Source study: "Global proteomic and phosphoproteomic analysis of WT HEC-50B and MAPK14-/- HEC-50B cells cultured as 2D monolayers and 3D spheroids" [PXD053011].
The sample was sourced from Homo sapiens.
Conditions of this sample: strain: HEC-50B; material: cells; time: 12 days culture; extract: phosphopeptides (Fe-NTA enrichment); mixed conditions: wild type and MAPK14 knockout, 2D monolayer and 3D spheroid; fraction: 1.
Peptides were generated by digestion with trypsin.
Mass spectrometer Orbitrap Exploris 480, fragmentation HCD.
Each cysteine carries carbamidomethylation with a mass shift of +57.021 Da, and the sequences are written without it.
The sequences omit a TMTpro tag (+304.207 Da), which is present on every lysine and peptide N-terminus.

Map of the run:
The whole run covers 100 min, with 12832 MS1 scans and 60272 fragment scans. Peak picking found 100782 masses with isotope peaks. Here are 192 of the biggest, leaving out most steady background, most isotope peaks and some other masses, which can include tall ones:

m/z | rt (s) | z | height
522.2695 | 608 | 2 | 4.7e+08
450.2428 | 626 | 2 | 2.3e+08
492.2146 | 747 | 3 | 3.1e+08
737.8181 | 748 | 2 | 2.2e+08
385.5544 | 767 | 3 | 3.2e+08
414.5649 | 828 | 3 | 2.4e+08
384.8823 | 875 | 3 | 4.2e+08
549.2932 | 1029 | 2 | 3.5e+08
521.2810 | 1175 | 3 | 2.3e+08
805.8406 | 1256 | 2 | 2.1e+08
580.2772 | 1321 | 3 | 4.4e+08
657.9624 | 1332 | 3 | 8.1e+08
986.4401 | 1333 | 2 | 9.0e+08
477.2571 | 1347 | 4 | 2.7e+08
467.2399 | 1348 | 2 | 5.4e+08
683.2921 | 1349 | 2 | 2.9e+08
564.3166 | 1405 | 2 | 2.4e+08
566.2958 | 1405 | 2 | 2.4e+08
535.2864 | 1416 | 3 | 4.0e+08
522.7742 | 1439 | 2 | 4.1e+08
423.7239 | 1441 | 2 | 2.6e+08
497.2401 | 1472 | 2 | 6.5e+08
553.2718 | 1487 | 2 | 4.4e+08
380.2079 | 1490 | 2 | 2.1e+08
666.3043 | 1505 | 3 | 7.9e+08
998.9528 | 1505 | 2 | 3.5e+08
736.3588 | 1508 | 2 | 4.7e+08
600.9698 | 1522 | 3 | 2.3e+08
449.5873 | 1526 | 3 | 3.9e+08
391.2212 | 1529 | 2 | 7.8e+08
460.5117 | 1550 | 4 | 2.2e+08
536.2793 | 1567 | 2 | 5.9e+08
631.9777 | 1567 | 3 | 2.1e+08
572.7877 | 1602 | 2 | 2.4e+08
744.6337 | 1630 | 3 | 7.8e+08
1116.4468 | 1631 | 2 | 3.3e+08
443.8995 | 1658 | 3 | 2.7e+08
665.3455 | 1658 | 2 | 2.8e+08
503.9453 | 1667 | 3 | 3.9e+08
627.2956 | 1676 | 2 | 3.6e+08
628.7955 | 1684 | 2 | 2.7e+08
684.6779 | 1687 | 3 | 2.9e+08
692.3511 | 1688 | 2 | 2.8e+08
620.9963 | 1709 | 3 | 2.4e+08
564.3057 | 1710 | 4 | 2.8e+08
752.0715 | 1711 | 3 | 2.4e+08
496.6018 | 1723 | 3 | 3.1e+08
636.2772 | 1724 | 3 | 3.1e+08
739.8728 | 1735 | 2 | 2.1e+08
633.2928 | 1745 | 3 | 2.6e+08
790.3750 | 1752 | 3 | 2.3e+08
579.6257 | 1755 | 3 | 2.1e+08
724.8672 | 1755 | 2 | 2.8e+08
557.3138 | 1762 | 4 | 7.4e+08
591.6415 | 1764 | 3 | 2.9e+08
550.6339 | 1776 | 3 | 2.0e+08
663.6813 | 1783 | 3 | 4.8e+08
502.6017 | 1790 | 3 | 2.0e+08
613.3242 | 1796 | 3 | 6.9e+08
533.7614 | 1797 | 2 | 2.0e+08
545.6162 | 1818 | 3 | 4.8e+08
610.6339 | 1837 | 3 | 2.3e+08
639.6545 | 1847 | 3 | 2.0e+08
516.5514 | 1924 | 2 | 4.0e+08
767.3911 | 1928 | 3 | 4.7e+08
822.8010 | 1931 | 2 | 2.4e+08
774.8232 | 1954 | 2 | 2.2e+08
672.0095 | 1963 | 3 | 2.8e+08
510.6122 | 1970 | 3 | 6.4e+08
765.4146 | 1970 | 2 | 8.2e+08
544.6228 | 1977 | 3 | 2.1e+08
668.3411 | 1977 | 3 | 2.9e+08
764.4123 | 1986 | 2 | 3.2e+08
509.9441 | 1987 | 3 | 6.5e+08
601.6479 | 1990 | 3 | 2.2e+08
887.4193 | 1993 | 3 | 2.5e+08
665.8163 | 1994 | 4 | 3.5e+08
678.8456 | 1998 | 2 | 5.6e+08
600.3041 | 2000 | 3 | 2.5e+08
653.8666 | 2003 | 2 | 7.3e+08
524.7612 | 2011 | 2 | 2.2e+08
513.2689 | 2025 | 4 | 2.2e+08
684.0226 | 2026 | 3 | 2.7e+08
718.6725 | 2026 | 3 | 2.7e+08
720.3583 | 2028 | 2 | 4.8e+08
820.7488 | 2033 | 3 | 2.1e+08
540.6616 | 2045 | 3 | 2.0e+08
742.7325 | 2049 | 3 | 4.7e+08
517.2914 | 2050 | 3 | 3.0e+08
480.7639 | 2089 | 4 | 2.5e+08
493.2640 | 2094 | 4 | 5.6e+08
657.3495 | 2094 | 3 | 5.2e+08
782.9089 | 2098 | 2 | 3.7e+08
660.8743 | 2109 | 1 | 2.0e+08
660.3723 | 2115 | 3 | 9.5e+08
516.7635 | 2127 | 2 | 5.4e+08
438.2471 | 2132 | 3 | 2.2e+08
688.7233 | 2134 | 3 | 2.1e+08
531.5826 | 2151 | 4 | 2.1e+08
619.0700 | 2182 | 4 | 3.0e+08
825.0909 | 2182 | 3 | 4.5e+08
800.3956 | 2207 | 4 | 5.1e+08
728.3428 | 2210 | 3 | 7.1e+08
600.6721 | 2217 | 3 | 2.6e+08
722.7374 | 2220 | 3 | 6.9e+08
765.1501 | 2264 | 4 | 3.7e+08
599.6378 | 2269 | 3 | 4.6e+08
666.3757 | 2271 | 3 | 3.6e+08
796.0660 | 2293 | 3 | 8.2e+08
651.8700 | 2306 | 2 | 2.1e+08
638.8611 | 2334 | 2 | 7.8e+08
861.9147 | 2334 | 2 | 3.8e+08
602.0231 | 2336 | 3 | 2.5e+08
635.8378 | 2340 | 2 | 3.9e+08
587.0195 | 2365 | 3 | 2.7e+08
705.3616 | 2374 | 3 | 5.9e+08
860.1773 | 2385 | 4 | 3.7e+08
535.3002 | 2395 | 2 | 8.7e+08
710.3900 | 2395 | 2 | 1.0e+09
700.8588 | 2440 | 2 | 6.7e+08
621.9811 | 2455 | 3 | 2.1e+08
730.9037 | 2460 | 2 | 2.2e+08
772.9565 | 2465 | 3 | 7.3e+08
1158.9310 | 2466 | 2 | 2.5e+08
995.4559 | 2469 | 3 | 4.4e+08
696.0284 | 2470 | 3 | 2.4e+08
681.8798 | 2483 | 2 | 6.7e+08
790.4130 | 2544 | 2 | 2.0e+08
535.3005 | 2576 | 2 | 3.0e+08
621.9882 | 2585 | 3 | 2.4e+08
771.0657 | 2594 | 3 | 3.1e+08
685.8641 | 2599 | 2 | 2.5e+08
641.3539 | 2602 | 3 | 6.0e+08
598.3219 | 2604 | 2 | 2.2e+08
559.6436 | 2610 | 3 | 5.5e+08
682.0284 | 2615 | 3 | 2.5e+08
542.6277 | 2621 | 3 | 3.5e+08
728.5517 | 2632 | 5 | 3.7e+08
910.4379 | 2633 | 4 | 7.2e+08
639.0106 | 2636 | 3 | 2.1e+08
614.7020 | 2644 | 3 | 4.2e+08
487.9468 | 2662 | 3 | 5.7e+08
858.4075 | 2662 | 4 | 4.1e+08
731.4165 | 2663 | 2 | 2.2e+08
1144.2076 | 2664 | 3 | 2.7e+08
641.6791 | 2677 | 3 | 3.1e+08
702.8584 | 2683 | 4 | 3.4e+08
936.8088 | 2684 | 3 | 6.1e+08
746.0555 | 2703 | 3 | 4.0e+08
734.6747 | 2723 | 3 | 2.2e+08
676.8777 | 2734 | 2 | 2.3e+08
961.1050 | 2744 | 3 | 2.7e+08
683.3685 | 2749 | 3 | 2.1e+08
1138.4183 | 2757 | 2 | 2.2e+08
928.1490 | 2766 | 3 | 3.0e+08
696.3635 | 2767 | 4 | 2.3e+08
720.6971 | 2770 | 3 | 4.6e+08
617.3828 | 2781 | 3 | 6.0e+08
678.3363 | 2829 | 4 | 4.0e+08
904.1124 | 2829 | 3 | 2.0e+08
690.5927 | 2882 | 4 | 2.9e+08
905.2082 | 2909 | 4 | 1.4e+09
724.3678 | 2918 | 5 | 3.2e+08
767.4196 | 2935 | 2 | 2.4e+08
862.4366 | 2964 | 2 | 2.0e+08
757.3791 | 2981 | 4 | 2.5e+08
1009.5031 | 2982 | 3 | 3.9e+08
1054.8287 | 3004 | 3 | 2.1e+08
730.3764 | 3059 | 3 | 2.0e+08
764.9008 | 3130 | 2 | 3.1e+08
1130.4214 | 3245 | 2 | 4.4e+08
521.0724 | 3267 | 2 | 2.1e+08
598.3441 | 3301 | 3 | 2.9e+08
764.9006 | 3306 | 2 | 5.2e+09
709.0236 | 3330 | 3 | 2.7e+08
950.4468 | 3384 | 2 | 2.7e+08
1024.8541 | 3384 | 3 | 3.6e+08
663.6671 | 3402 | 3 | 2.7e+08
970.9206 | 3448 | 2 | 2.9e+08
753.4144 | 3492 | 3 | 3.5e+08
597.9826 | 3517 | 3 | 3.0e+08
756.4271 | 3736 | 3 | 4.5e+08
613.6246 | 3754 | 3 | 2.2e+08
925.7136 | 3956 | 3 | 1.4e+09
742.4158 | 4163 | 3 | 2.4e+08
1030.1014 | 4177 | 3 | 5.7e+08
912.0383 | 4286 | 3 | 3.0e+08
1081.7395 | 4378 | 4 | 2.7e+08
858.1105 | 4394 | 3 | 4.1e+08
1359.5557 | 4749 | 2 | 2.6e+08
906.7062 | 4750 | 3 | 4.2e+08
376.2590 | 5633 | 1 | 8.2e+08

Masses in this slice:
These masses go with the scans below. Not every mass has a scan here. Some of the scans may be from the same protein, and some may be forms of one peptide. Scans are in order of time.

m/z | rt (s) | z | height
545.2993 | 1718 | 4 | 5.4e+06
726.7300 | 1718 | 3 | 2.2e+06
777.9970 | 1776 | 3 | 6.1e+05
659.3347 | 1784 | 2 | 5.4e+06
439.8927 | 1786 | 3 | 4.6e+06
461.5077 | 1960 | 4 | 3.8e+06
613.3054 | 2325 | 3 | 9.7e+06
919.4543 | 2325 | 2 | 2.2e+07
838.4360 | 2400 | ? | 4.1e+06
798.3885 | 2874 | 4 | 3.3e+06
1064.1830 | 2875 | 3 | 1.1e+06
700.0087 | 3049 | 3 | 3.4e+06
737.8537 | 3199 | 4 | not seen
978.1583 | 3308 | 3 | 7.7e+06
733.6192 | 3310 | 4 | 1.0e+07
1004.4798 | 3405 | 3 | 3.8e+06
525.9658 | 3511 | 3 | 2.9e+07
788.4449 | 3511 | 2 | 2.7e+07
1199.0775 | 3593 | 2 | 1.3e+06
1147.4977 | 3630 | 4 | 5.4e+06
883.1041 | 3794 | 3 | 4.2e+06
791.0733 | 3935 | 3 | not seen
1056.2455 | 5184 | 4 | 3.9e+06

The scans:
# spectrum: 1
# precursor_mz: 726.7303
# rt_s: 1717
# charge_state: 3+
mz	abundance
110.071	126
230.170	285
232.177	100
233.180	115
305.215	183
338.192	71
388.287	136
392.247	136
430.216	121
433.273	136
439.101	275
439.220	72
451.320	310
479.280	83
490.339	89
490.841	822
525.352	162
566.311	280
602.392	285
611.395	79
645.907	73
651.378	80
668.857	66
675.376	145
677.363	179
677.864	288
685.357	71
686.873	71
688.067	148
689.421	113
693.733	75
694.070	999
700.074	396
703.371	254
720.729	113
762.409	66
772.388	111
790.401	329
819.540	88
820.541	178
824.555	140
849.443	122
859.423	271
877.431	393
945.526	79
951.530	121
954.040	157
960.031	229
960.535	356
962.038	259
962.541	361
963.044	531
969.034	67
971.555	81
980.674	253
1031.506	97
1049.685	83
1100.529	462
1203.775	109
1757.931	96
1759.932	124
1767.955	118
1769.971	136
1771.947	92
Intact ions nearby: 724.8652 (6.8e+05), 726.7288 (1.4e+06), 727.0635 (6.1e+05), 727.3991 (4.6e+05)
Likeliest peptide: SSSHSSPGS(+79.97)PKK
Confidence in the match: firm, 99%
Alternatives: none found
Source protein: Zinc finger CCHC domain-containing protein 8 (ZCCHC8, Q6NZY4)
Identified fragments:
mz,ion
694.070,parent-H3PO4+++
490.841,y3++
1100.529,b9-H3PO4
877.431,b6
790.401,b5
451.320,y1
602.392,y6-H3PO4++
566.311,b3
859.423,b6-H2O
703.371,b4
980.674,y3
305.215,tag ion
525.352,y4-H3PO4++
675.376,a4
392.247,b1
110.071,H immonium
849.443,a6
430.216,b6-H2O++
689.421,y8-H3PO4++
720.729,parent-H2O+++
772.388,b5-H2O
1203.775,y6-H3PO4
1031.506,b8
479.280,b2
651.378,y6++
645.907,y7-H3PO4++
439.220,b6++
685.357,b4-H2O
762.409,a5

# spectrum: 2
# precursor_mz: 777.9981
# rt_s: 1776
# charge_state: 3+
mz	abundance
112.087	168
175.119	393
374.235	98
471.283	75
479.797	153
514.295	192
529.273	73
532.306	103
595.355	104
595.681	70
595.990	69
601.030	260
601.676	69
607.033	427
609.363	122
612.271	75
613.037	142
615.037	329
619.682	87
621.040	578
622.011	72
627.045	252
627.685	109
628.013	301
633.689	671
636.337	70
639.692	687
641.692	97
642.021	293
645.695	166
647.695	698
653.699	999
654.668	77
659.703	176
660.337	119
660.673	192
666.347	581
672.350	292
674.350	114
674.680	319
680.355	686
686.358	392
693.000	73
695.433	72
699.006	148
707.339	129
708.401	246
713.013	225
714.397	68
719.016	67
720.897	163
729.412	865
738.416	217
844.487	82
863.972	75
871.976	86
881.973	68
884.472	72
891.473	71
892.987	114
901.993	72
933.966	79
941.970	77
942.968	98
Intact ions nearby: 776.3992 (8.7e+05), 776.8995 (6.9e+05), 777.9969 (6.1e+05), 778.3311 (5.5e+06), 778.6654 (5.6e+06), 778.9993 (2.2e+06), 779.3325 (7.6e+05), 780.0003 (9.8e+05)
Likeliest peptide: unidentified

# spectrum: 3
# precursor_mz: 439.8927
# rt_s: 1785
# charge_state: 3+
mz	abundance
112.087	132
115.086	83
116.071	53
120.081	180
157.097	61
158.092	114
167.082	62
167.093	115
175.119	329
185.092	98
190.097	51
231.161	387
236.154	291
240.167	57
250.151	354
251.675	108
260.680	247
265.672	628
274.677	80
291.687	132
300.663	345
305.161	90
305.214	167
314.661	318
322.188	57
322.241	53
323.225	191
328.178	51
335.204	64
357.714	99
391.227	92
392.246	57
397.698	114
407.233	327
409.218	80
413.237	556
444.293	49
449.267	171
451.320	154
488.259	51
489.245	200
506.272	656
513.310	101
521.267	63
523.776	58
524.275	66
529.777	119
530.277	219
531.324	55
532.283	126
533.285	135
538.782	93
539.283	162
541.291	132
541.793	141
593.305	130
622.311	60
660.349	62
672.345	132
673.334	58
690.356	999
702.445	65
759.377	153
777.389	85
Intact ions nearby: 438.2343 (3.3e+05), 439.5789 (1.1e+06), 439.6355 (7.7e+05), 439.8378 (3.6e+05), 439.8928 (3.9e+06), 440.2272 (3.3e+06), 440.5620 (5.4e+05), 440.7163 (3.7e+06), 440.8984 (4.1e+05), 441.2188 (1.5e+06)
Likeliest peptide: RS(+79.97)PSPSFR
Confidence in the match: firm, 99%
Alternatives: none found
Source protein: Choline-phosphate cytidylyltransferase A (PCYT1A, P49585)
Identified fragments:
mz,ion
690.356,y6
506.272,y4
265.672,b2-H3PO4++
231.161,b1++
175.119,y1
407.233,parent-H3PO4+++
314.661,b2++
489.245,y4-NH3
120.081,F immonium
305.214,tag ion
759.377,y7-H3PO4
672.345,y6-H2O
112.087,R-NH3 immonium
593.305,y5
397.698,b4-H2O++
158.092,y1-NH3
357.714,b4-H3PO4++
185.092,internal PS
305.161,y2-NH3
409.218,y3
167.082,internal PS-H2O
157.097,internal PS-CO
673.334,y6-NH3
322.188,y2
488.259,y4-H2O

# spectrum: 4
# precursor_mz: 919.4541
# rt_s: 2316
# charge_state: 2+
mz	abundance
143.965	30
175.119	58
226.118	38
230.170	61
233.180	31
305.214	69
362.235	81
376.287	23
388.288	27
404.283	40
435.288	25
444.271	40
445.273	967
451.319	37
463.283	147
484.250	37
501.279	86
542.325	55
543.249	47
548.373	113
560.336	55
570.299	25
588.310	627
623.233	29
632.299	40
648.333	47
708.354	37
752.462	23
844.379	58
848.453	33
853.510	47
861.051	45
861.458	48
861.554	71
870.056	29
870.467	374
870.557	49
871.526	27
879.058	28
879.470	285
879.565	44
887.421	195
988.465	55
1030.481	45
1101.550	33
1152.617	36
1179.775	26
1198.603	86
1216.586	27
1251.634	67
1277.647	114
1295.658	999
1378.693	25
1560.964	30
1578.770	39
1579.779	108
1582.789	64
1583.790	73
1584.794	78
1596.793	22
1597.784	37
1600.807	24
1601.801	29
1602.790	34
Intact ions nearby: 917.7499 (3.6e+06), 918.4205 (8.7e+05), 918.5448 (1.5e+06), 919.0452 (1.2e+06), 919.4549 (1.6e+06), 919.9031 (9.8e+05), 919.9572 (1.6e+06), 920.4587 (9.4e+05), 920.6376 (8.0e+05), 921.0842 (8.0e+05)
Likeliest peptide: GT(+79.97)PPLTPSDSPQTR
Confidence in the match: firm, 99%
Alternatives: none found
Source protein: Zinc finger CCHC domain-containing protein 8 (ZCCHC8, Q6NZY4)
Identified fragments:
mz,ion
1295.658,y12
445.273,b2-H3PO4
588.310,y5
870.467,parent-H3PO4++
887.421,y8
1277.647,y12-H2O
1198.603,y11
501.279,y4
362.235,b1
305.214,tag ion
175.119,y1
542.325,b3-H3PO4
988.465,y9
648.333,y12++
543.249,b2
853.510,b6-H3PO4
226.118,internal PQ
484.250,y4-NH3
1152.617,b9-H3PO4
1101.550,y10
1378.693,y13-H3PO4
570.299,y5-H2O
752.462,b5-H3PO4

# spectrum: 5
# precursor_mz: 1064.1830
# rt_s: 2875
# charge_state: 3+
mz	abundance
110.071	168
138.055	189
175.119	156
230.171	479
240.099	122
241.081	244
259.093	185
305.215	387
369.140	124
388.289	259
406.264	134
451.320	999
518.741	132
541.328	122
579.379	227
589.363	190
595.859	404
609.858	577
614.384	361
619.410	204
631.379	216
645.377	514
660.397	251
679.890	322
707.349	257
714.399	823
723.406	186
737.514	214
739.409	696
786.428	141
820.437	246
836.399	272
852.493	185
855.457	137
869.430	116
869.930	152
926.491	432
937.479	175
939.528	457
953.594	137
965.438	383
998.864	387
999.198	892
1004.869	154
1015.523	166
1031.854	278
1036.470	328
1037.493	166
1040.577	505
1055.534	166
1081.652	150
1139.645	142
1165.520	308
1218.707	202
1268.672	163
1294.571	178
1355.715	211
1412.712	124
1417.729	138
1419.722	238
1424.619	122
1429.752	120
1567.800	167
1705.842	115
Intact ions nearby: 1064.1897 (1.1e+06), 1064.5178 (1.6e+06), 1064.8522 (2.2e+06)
Likeliest peptide: KSEAGHAS(+79.97)S(+79.97)PDSEVTSLCQK
Confidence in the match: firm, 99%
Alternatives: none found
Source protein: Zinc finger CCHC domain-containing protein 8 (ZCCHC8, Q6NZY4)
Identified fragments:
mz,ion
451.320,y1
739.409,y3
609.858,b6++
645.377,b7++
1040.577,y6
939.528,y5
305.215,tag ion
679.890,b8-H3PO4++
579.379,y2
737.514,b1
1355.715,y9
1218.707,b6
852.493,y4
110.071,H immonium
1567.800,y11
1268.672,y8
869.930,b11-H3PO4++ isotope
1081.652,b5
1139.645,y7
953.594,b3
541.328,b5++
869.430,b11-H3PO4++

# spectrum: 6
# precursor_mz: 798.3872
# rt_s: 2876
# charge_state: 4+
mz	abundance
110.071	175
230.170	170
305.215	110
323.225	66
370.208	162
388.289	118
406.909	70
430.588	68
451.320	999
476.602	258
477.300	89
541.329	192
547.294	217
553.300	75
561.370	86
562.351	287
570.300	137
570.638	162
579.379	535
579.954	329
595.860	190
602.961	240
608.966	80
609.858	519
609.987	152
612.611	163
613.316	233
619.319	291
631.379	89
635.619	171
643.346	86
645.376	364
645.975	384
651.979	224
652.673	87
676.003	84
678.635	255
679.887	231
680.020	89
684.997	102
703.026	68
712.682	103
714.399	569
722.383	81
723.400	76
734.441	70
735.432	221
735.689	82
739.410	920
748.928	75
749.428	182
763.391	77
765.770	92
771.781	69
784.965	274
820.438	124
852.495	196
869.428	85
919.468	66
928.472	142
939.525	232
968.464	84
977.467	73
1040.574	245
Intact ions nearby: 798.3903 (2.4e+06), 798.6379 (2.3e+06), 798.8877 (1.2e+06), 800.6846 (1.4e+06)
The same neutral mass as scan 5, in a different charge state and at about the same time. The peaks in common include that scan's b6++, b7++, y1, y2, y3, y4, y5 and y6.
Likeliest peptide: KSEAGHAS(+79.97)S(+79.97)PDSEVTSLCQK
Confidence in the match: good, 95%
Alternatives: none found
Source protein: Zinc finger CCHC domain-containing protein 8 (ZCCHC8, Q6NZY4)
Identified fragments:
mz,ion
451.320,y1
739.410,y3
579.379,y2
609.858,b6++
645.376,b7++
562.351,y2-NH3
1040.574,y6
939.525,y5
679.887,b8-H3PO4++
852.495,y4
541.329,b5++
110.071,H immonium
612.611,b11+++
370.208,y3++
305.215,tag ion
477.300,b3++
561.370,y2-H2O
869.428,b11-H3PO4++
722.383,y3-NH3
763.391,b9-H3PO4++
977.467,b13-H3PO4++
406.909,b6+++
430.588,b7+++

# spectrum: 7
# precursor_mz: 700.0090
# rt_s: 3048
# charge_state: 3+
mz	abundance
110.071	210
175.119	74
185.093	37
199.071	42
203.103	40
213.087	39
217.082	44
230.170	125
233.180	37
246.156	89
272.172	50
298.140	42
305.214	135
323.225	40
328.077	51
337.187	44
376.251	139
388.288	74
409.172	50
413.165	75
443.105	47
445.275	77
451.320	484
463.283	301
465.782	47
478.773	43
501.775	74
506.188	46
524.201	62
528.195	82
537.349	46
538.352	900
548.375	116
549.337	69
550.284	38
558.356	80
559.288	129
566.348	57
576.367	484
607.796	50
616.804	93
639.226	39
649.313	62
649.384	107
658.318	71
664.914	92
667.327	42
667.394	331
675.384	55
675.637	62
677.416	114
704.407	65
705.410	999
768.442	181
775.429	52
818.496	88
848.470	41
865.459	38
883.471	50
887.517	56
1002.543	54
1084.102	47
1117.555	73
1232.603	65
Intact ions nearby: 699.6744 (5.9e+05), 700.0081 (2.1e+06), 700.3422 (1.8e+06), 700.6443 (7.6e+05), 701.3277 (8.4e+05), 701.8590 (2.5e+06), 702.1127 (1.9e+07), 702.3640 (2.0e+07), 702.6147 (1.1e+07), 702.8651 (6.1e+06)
Likeliest peptide: ASLELS(+79.97)DDDTESK
Confidence in the match: firm, 99%
Alternatives: none found
Source protein: Myosin-10 (MYH10, P35580)
Identified fragments:
mz,ion
705.410,b4
538.352,y2
451.320,y1
576.367,b3
667.394,y3
463.283,b2
768.442,y4
376.251,b1
305.214,tag ion
548.375,a3
677.416,a4
649.384,y3-H2O
818.496,b5
558.356,b3-H2O
445.275,b2-H2O
1232.603,b9-H3PO4
887.517,b6-H3PO4
1002.543,b7-H3PO4
883.471,y5
217.082,internal DT
199.071,internal DT-H2O
865.459,y5-H2O

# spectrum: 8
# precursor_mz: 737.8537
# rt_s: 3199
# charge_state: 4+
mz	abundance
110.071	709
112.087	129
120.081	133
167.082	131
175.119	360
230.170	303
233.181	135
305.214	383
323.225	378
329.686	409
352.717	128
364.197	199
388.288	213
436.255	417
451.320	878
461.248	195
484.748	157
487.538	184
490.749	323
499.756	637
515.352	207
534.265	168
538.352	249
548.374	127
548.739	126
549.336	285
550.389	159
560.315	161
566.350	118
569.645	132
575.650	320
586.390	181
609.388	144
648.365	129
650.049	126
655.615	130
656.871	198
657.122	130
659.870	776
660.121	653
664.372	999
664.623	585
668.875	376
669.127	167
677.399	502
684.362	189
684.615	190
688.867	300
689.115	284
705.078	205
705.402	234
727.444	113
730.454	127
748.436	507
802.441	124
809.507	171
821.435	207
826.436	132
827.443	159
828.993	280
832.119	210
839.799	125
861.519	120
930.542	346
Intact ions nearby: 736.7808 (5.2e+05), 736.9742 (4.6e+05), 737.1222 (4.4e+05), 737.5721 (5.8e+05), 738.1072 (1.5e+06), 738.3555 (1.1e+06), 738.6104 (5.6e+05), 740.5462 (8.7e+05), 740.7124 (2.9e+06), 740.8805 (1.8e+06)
Likeliest peptide: MLQAIS(+79.97)PKQS(+79.97)PSSS(+79.97)PTRER
Confidence in the match: good, 85%
Alternatives: MLQAIS(+79.97)PKQS(+79.97)PS(+79.97)SSPTRER [speculative, 5%]
These differ only in where the modification sits.
Source protein: Choline-phosphate cytidylyltransferase A (PCYT1A, P49585)
Identified fragments under the best match:
mz,ion
499.756,y9-H3PO4++
748.436,b4
677.399,b3
436.255,b1
329.686,y5++
305.214,tag ion
175.119,y1
930.542,b6-H3PO4
549.336,b2
364.197,y6-H3PO4++
112.087,R-NH3 immonium
730.454,b8-H3PO4++
548.739,y9++
861.519,b5

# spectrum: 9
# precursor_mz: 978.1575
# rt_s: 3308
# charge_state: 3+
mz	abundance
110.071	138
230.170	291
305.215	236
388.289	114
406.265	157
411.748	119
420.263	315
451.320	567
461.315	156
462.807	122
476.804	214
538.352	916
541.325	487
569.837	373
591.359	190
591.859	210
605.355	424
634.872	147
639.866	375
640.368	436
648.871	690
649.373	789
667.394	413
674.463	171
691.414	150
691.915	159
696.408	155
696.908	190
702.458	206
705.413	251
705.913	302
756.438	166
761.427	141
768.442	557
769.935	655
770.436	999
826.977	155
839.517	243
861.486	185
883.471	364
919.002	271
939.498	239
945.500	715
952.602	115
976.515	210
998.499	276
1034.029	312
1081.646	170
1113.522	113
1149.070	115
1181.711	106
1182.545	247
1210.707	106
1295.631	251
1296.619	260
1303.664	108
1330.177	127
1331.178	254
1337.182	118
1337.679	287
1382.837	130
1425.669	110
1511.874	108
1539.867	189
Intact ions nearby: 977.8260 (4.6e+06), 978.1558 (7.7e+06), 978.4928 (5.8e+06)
Likeliest peptide: RQLHLEGASLELS(+79.97)DDDTESK at M+1
Confidence in the match: firm, 99%
Alternatives: none found
Source protein: Myosin-10 (MYH10, P35580)
Identified fragments:
mz,ion
770.436,b11++ isotope
538.352,y2
649.373,b9++ isotope
648.871,b9++
769.935,b11++
451.320,y1
768.442,y4
541.325,b6++
640.368,b9-H2O++ isotope
605.355,b8++
667.394,y3
639.866,b9-H2O++
569.837,b7++
883.471,y5
420.263,b4++
705.913,b10++ isotope
998.499,y6
705.413,b10++
1295.631,y9-H3PO4
1182.545,y8-H3PO4
839.517,b4
305.215,tag ion
476.804,b5++
702.458,b3
696.908,b10-H2O++ isotope
674.463,a3
1081.646,b6
461.315,b1
696.408,b10-H2O++
761.427,b11-NH3++
110.071,H immonium
411.748,b4-NH3++
952.602,b5
1113.522,y7

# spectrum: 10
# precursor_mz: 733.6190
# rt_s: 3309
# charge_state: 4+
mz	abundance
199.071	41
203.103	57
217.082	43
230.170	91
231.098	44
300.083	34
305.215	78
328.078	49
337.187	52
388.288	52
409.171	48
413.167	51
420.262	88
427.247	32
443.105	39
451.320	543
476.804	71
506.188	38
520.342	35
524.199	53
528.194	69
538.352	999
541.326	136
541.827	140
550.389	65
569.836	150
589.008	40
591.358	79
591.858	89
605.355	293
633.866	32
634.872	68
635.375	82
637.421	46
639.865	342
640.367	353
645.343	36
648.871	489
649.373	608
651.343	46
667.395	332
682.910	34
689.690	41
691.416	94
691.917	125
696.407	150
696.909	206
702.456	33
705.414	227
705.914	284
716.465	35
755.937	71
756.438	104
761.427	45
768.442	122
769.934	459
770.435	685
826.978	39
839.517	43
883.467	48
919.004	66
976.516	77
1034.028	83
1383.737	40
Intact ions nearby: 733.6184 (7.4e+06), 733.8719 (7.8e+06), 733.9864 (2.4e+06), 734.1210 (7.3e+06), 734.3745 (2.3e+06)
Relative to scan 7, the neutral mass is about 833.44 Da heavier. The peaks in common include that scan's y1, y2, y3, y4 and y5.
Likeliest peptide: RQLHLEGASLELS(+79.97)DDDTESK
Confidence in the match: firm, 98%
Alternatives: none found
Source protein: Myosin-10 (MYH10, P35580)
Identified fragments:
mz,ion
538.352,y2
770.435,b11++ isotope
649.373,b9++ isotope
451.320,y1
648.871,b9++
769.934,b11++
640.367,b9-H2O++ isotope
639.865,b9-H2O++
667.395,y3
605.355,b8++
705.914,b10++ isotope
705.414,b10++
696.909,b10-H2O++ isotope
569.836,b7++
696.407,b10-H2O++
541.827,b6++ isotope
541.326,b6++
768.442,y4
420.262,b4++
305.215,tag ion
476.804,b5++
203.103,internal TE-CO
883.467,y5
761.427,b11-NH3++
231.098,internal TE
839.517,b4
217.082,internal DT
199.071,internal DT-H2O
520.342,y2-H2O
702.456,b3

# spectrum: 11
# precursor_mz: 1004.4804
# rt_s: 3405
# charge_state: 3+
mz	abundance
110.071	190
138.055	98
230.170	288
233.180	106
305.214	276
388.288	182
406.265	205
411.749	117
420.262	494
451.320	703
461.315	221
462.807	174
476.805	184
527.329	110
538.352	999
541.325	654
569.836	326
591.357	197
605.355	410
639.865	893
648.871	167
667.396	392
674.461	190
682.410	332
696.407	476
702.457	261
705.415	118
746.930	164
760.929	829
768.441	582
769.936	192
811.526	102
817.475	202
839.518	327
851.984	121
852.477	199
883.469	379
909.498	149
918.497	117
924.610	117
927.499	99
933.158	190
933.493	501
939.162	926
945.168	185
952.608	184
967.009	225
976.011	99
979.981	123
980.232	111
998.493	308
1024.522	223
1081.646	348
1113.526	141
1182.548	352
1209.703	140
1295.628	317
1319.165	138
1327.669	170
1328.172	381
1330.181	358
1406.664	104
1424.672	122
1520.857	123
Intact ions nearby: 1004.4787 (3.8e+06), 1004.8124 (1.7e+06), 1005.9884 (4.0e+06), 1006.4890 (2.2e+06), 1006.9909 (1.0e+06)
Against scan 10, the neutral mass is about 79.97 Da heavier. Shared peaks include that scan's b6++, b7++, b8++, y1, y2, y3, y4 and y5.
Likeliest peptide: RQLHLEGAS(+79.97)LELS(+79.97)DDDTESK
Confidence in the match: firm, 99%
Alternatives: none found
Source protein: Myosin-10 (MYH10, P35580)
Identified fragments:
mz,ion
538.352,y2
639.865,b9-H3PO4++
760.929,b11-H3PO4++
451.320,y1
541.325,b6++
768.441,y4
420.262,b4++
696.407,b10-H3PO4++
605.355,b8++
667.396,y3
883.469,y5
1182.548,y8-H3PO4
1081.646,b6
839.518,b4
569.836,b7++
1295.628,y9-H3PO4
998.493,y6
305.214,tag ion
702.457,b3
461.315,b1
817.475,b12-H3PO4++
110.071,H immonium
674.461,a3
952.608,b5
476.805,b5++
1113.526,y7
1209.703,b8
1520.857,b11-H3PO4
1424.672,y10-H3PO4
411.749,b4-NH3++
924.610,a5
811.526,a4

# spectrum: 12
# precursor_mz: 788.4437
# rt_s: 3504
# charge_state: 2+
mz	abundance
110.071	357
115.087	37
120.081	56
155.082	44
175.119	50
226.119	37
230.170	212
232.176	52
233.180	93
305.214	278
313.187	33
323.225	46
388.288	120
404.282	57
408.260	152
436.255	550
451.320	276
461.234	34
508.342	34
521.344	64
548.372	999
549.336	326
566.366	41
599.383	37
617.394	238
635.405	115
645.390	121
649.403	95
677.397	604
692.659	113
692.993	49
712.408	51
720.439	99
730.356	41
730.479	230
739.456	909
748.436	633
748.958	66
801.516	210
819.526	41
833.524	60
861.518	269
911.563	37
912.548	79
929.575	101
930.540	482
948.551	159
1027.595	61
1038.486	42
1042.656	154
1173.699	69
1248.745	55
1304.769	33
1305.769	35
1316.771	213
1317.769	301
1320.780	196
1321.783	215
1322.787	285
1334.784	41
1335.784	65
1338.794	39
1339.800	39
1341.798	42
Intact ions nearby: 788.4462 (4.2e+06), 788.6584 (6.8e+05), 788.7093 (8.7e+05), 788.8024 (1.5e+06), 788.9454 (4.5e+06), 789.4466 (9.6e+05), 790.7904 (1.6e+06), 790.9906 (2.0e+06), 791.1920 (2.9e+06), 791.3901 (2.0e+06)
Relative to scan 8, the neutral mass is about 1372.51 Da lighter. Recurring here: that scan's b1, b2, b3, b4 and b5.
Likeliest peptide: MLQAIS(+79.97)PK
Confidence in the match: good, 90%
Alternatives: MLQALS(+79.97)PK [speculative, 10%]
These differ only by I and L, which have the same mass.
Source protein: Choline-phosphate cytidylyltransferase A (PCYT1A, P49585) (or a close relative)
Identified fragments under the best match:
mz,ion
548.372,y2
739.456,parent-H3PO4++
748.436,b4
677.397,b3
436.255,b1
930.540,b6-H3PO4
549.336,b2
305.214,tag ion
451.320,y1
861.518,b5
617.394,y3-H3PO4
730.479,y4-H3PO4
801.516,y5-H3PO4
1042.656,y7-H3PO4
408.260,a1
929.575,y6-H3PO4
720.439,a4
649.403,a3
521.344,a2
1027.595,b7-H3PO4
833.524,a5
313.187,internal LQA

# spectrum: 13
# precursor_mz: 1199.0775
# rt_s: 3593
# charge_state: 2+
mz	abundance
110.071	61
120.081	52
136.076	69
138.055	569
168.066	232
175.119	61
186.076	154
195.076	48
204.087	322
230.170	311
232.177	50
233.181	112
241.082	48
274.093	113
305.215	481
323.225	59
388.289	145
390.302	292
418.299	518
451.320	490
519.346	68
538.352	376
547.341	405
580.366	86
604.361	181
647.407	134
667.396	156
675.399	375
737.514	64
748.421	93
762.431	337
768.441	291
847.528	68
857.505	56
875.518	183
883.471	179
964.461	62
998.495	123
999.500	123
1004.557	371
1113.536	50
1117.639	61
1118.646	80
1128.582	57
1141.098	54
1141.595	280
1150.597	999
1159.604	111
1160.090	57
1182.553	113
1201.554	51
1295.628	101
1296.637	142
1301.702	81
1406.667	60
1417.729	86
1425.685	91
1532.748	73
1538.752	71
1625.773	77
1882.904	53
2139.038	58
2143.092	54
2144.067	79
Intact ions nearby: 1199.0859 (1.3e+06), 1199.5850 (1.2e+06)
Compared with scan 7, the neutral mass is about 299.14 Da heavier. Shared peaks include that scan's y1, y2, y3, y4 and y5. Shifted by that mass: scan 7's b1 to 675.399 (b4 here), b2 to 762.431 (b5 here), b3 to 875.518 (b6 here), b4 to 1004.557 (b7 here), b5 to 1117.639 (b8 here).
Likeliest peptide: LEGASLELS(+79.97)DDDTESK
Confidence in the match: firm, 99%
Alternatives: none found
Source protein: Myosin-10 (MYH10, P35580)
Identified fragments:
mz,ion
418.299,b1
451.320,y1
305.215,tag ion
547.341,b2
538.352,y2
675.399,b4
1004.557,b7
762.431,b5
390.302,a1
768.441,y4
875.518,b6
604.361,b3
883.471,y5
667.396,y3
1296.637,y9-H3PO4 isotope
647.407,a4
999.500,y6 isotope
998.495,y6
1182.553,y8-H3PO4
1295.628,y9-H3PO4
1301.702,b10-H3PO4
1118.646,b8 isotope
519.346,a2
1117.639,b8
857.505,b6-H2O

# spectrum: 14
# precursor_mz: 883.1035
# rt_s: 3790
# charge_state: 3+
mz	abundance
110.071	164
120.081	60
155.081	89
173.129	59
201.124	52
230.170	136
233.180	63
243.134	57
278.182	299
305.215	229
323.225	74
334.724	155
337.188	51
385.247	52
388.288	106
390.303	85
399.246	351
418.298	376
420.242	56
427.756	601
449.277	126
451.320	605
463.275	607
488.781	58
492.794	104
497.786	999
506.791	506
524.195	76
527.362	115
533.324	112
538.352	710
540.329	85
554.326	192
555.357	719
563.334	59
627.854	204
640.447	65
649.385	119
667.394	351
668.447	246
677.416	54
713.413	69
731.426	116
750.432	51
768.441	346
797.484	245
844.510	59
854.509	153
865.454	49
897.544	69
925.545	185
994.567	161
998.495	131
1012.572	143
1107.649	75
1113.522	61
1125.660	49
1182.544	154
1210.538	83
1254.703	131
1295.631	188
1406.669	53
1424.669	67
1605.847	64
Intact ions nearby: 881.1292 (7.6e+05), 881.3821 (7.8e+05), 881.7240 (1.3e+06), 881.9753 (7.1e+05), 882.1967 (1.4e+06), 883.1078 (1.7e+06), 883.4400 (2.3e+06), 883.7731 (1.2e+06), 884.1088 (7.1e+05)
Compared with scan 13, this peptide measures about 250.15 Da heavier. Recurring here: scan 13's b1, y1, y2, y3, y4 and y6. Shifted by that mass: that scan's b2 to 797.484 (b4 here), b3 to 854.509 (b5 here), b4 to 925.545 (b6 here), b5 to 1012.572 (b7 here), b6 to 1125.660 (b8 here).
Likeliest peptide: LHLEGASLELS(+79.97)DDDTESK
Confidence in the match: firm, 99%
Alternatives: none found
Source protein: Myosin-10 (MYH10, P35580)
Identified fragments:
mz,ion
497.786,b7-H2O++
555.357,b2
538.352,y2
463.275,b6++
451.320,y1
427.756,b5++
506.791,b7++
418.298,b1
399.246,b4++
667.394,y3
768.441,y4
278.182,b2++
668.447,b3
797.484,b4
305.215,tag ion
627.854,b9++
554.326,b8-H2O++
1295.631,y9-H3PO4
925.545,b6
110.071,H immonium
994.567,b7-H2O
334.724,b3++
1182.544,y8-H3PO4
854.509,b5
1012.572,b7
998.495,y6
1254.703,b9
649.385,y3-H2O
527.362,a2
390.303,a1
1107.649,b8-H2O
897.544,a6
1424.669,y10-H3PO4
640.447,a3
1113.522,y7
173.129,internal SL-CO
563.334,b8++
243.134,internal LE
201.124,internal SL
750.432,y4-H2O
1125.660,b8
865.454,y5-H2O

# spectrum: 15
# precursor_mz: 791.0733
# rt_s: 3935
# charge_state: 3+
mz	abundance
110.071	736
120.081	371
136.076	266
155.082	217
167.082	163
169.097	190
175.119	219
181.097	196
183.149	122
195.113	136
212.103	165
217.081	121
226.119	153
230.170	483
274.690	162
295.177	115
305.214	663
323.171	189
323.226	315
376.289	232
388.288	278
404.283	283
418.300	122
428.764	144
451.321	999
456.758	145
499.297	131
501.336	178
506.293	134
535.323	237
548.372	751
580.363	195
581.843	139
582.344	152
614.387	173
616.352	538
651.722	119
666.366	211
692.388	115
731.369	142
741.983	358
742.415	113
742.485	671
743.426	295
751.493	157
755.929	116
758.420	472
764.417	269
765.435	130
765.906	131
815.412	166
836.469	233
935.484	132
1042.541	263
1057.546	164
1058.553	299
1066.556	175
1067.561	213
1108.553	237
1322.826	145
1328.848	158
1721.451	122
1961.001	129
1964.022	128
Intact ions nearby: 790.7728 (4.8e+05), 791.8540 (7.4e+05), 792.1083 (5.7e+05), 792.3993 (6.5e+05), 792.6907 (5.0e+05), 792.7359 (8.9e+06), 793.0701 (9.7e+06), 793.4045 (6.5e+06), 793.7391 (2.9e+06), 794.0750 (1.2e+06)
Likeliest peptide: VMMVALGRS(+79.97)PSDEYK
Confidence in the match: firm, 99%
Alternatives: none found
Source protein: mRNA turnover protein 4 homolog (MRTO4, Q9UKD2)
Identified fragments:
mz,ion
451.321,y1
305.214,tag ion
616.352,b9-H3PO4++
758.420,parent-H3PO4+++
743.426,y3
404.283,b1
136.076,Y immonium
1042.541,y6
535.323,b2
836.469,b5
376.289,a1
666.366,b3
614.387,y2
582.344,b8++ isotope
581.843,b8++
935.484,y14-H3PO4++
765.906,b12-H3PO4++
765.435,b4

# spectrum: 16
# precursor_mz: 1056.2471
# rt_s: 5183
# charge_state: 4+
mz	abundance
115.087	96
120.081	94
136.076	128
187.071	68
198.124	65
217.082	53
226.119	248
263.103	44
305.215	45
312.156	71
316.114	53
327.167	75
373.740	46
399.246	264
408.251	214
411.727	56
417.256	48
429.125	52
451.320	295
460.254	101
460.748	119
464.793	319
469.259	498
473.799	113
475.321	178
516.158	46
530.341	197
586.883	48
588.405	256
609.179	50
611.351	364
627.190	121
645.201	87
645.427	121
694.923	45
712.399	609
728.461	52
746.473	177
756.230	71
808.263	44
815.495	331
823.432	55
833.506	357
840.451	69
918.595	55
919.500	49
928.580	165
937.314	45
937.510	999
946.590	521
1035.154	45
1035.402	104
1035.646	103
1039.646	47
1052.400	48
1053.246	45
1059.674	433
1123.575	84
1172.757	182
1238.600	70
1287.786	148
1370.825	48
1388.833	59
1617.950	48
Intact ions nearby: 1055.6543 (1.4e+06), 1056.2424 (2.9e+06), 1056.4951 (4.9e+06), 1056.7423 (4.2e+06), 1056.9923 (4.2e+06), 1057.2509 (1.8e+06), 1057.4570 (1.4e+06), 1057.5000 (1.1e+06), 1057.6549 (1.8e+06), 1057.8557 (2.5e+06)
Likeliest peptide: GLLGTSLLLDTVES(+79.97)ESDDEYFDAEDGEPQTCK
Confidence in the match: tentative, 45%
Alternatives: GLLGTSLLLDTVESES(+79.97)DDEYFDAEDGEPQTCK [tentative, 45%]; GLLGTSLLLDTVESESDDEY(+79.97)FDAEDGEPQTCK [speculative, 5%]
These differ only in where the modification sits.
Source protein: Intermembrane lipid transfer protein VPS13C (VPS13C, Q709C8)
Identified fragments under the best match:
mz,ion
937.510,y5
712.399,y3
946.590,b7
469.259,y5++
1059.674,b8
611.351,y2
833.506,b6
815.495,b6-H2O
451.320,y1
588.405,b3
226.119,internal PQ
1172.757,b9
475.321,b2
746.473,b5
928.580,b7-H2O
1287.786,b10
136.076,Y immonium
645.427,b4
460.748,y5-NH3++
460.254,y5-H2O++
120.081,F immonium
1123.575,y7
327.167,internal PQT
1238.600,y8
840.451,y4
187.071,internal DA
198.124,internal PQ-CO
1388.833,b11
411.727,y4-H2O++
823.432,y4-NH3
918.595,a7
217.082,internal DT
316.114,internal DAE
728.461,b5-H2O
919.500,y5-H2O
1370.825,b11-H2O
305.215,tag ion
263.103,internal FD

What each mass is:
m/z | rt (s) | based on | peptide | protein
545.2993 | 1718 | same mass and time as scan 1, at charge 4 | SSSHSSPGS(+79.97)PKK | ZCCHC8
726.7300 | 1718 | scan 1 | SSSHSSPGS(+79.97)PKK | ZCCHC8
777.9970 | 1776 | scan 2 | unknown | -
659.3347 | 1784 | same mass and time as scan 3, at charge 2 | RS(+79.97)PSPSFR | PCYT1A
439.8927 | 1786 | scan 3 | RS(+79.97)PSPSFR | PCYT1A
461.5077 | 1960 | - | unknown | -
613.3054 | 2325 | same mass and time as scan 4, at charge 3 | GT(+79.97)PPLTPSDSPQTR | ZCCHC8
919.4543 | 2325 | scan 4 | GT(+79.97)PPLTPSDSPQTR | ZCCHC8
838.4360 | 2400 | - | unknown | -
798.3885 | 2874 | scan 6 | KSEAGHAS(+79.97)S(+79.97)PDSEVTSLCQK | ZCCHC8
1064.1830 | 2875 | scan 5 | KSEAGHAS(+79.97)S(+79.97)PDSEVTSLCQK | ZCCHC8
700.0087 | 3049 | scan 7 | ASLELS(+79.97)DDDTESK | MYH10
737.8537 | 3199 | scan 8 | MLQAIS(+79.97)PKQS(+79.97)PSSS(+79.97)PTRER (site uncertain) | PCYT1A
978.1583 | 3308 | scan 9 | RQLHLEGASLELS(+79.97)DDDTESK at M+1 | MYH10
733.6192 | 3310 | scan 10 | RQLHLEGASLELS(+79.97)DDDTESK | MYH10
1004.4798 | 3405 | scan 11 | RQLHLEGAS(+79.97)LELS(+79.97)DDDTESK | MYH10
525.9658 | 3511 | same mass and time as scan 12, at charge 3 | MLQAIS(+79.97)PK | PCYT1A (or a close relative)
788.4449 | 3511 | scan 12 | MLQAIS(+79.97)PK | PCYT1A (or a close relative)
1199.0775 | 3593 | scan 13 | LEGASLELS(+79.97)DDDTESK | MYH10
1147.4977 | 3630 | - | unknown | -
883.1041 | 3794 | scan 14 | LHLEGASLELS(+79.97)DDDTESK | MYH10
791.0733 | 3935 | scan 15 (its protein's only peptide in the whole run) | VMMVALGRS(+79.97)PSDEYK | MRTO4 (rests on one peptide)
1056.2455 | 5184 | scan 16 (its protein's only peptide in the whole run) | GLLGTSLLLDTVES(+79.97)ESDDEYFDAEDGEPQTCK (site uncertain) | VPS13C (rests on one peptide)

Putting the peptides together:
- Scans 1, 4, 5 and 6: 3 peptides of Zinc finger CCHC domain-containing protein 8 (ZCCHC8, Q6NZY4). These scans cover residues 419-430, 491-504 and 590-609 of its 707 residues.
- Scans 3, 8 and 12: 3 peptides of Choline-phosphate cytidylyltransferase A (PCYT1A, P49585). These scans cover residues 310-335 of its 367 residues. 1 of the peptides could also come from a close relative.
- Scans 7, 9, 10, 11, 13 and 14: 4 peptides of Myosin-10 (MYH10, P35580). These scans cover residues 1944-1963 of its 1976 residues.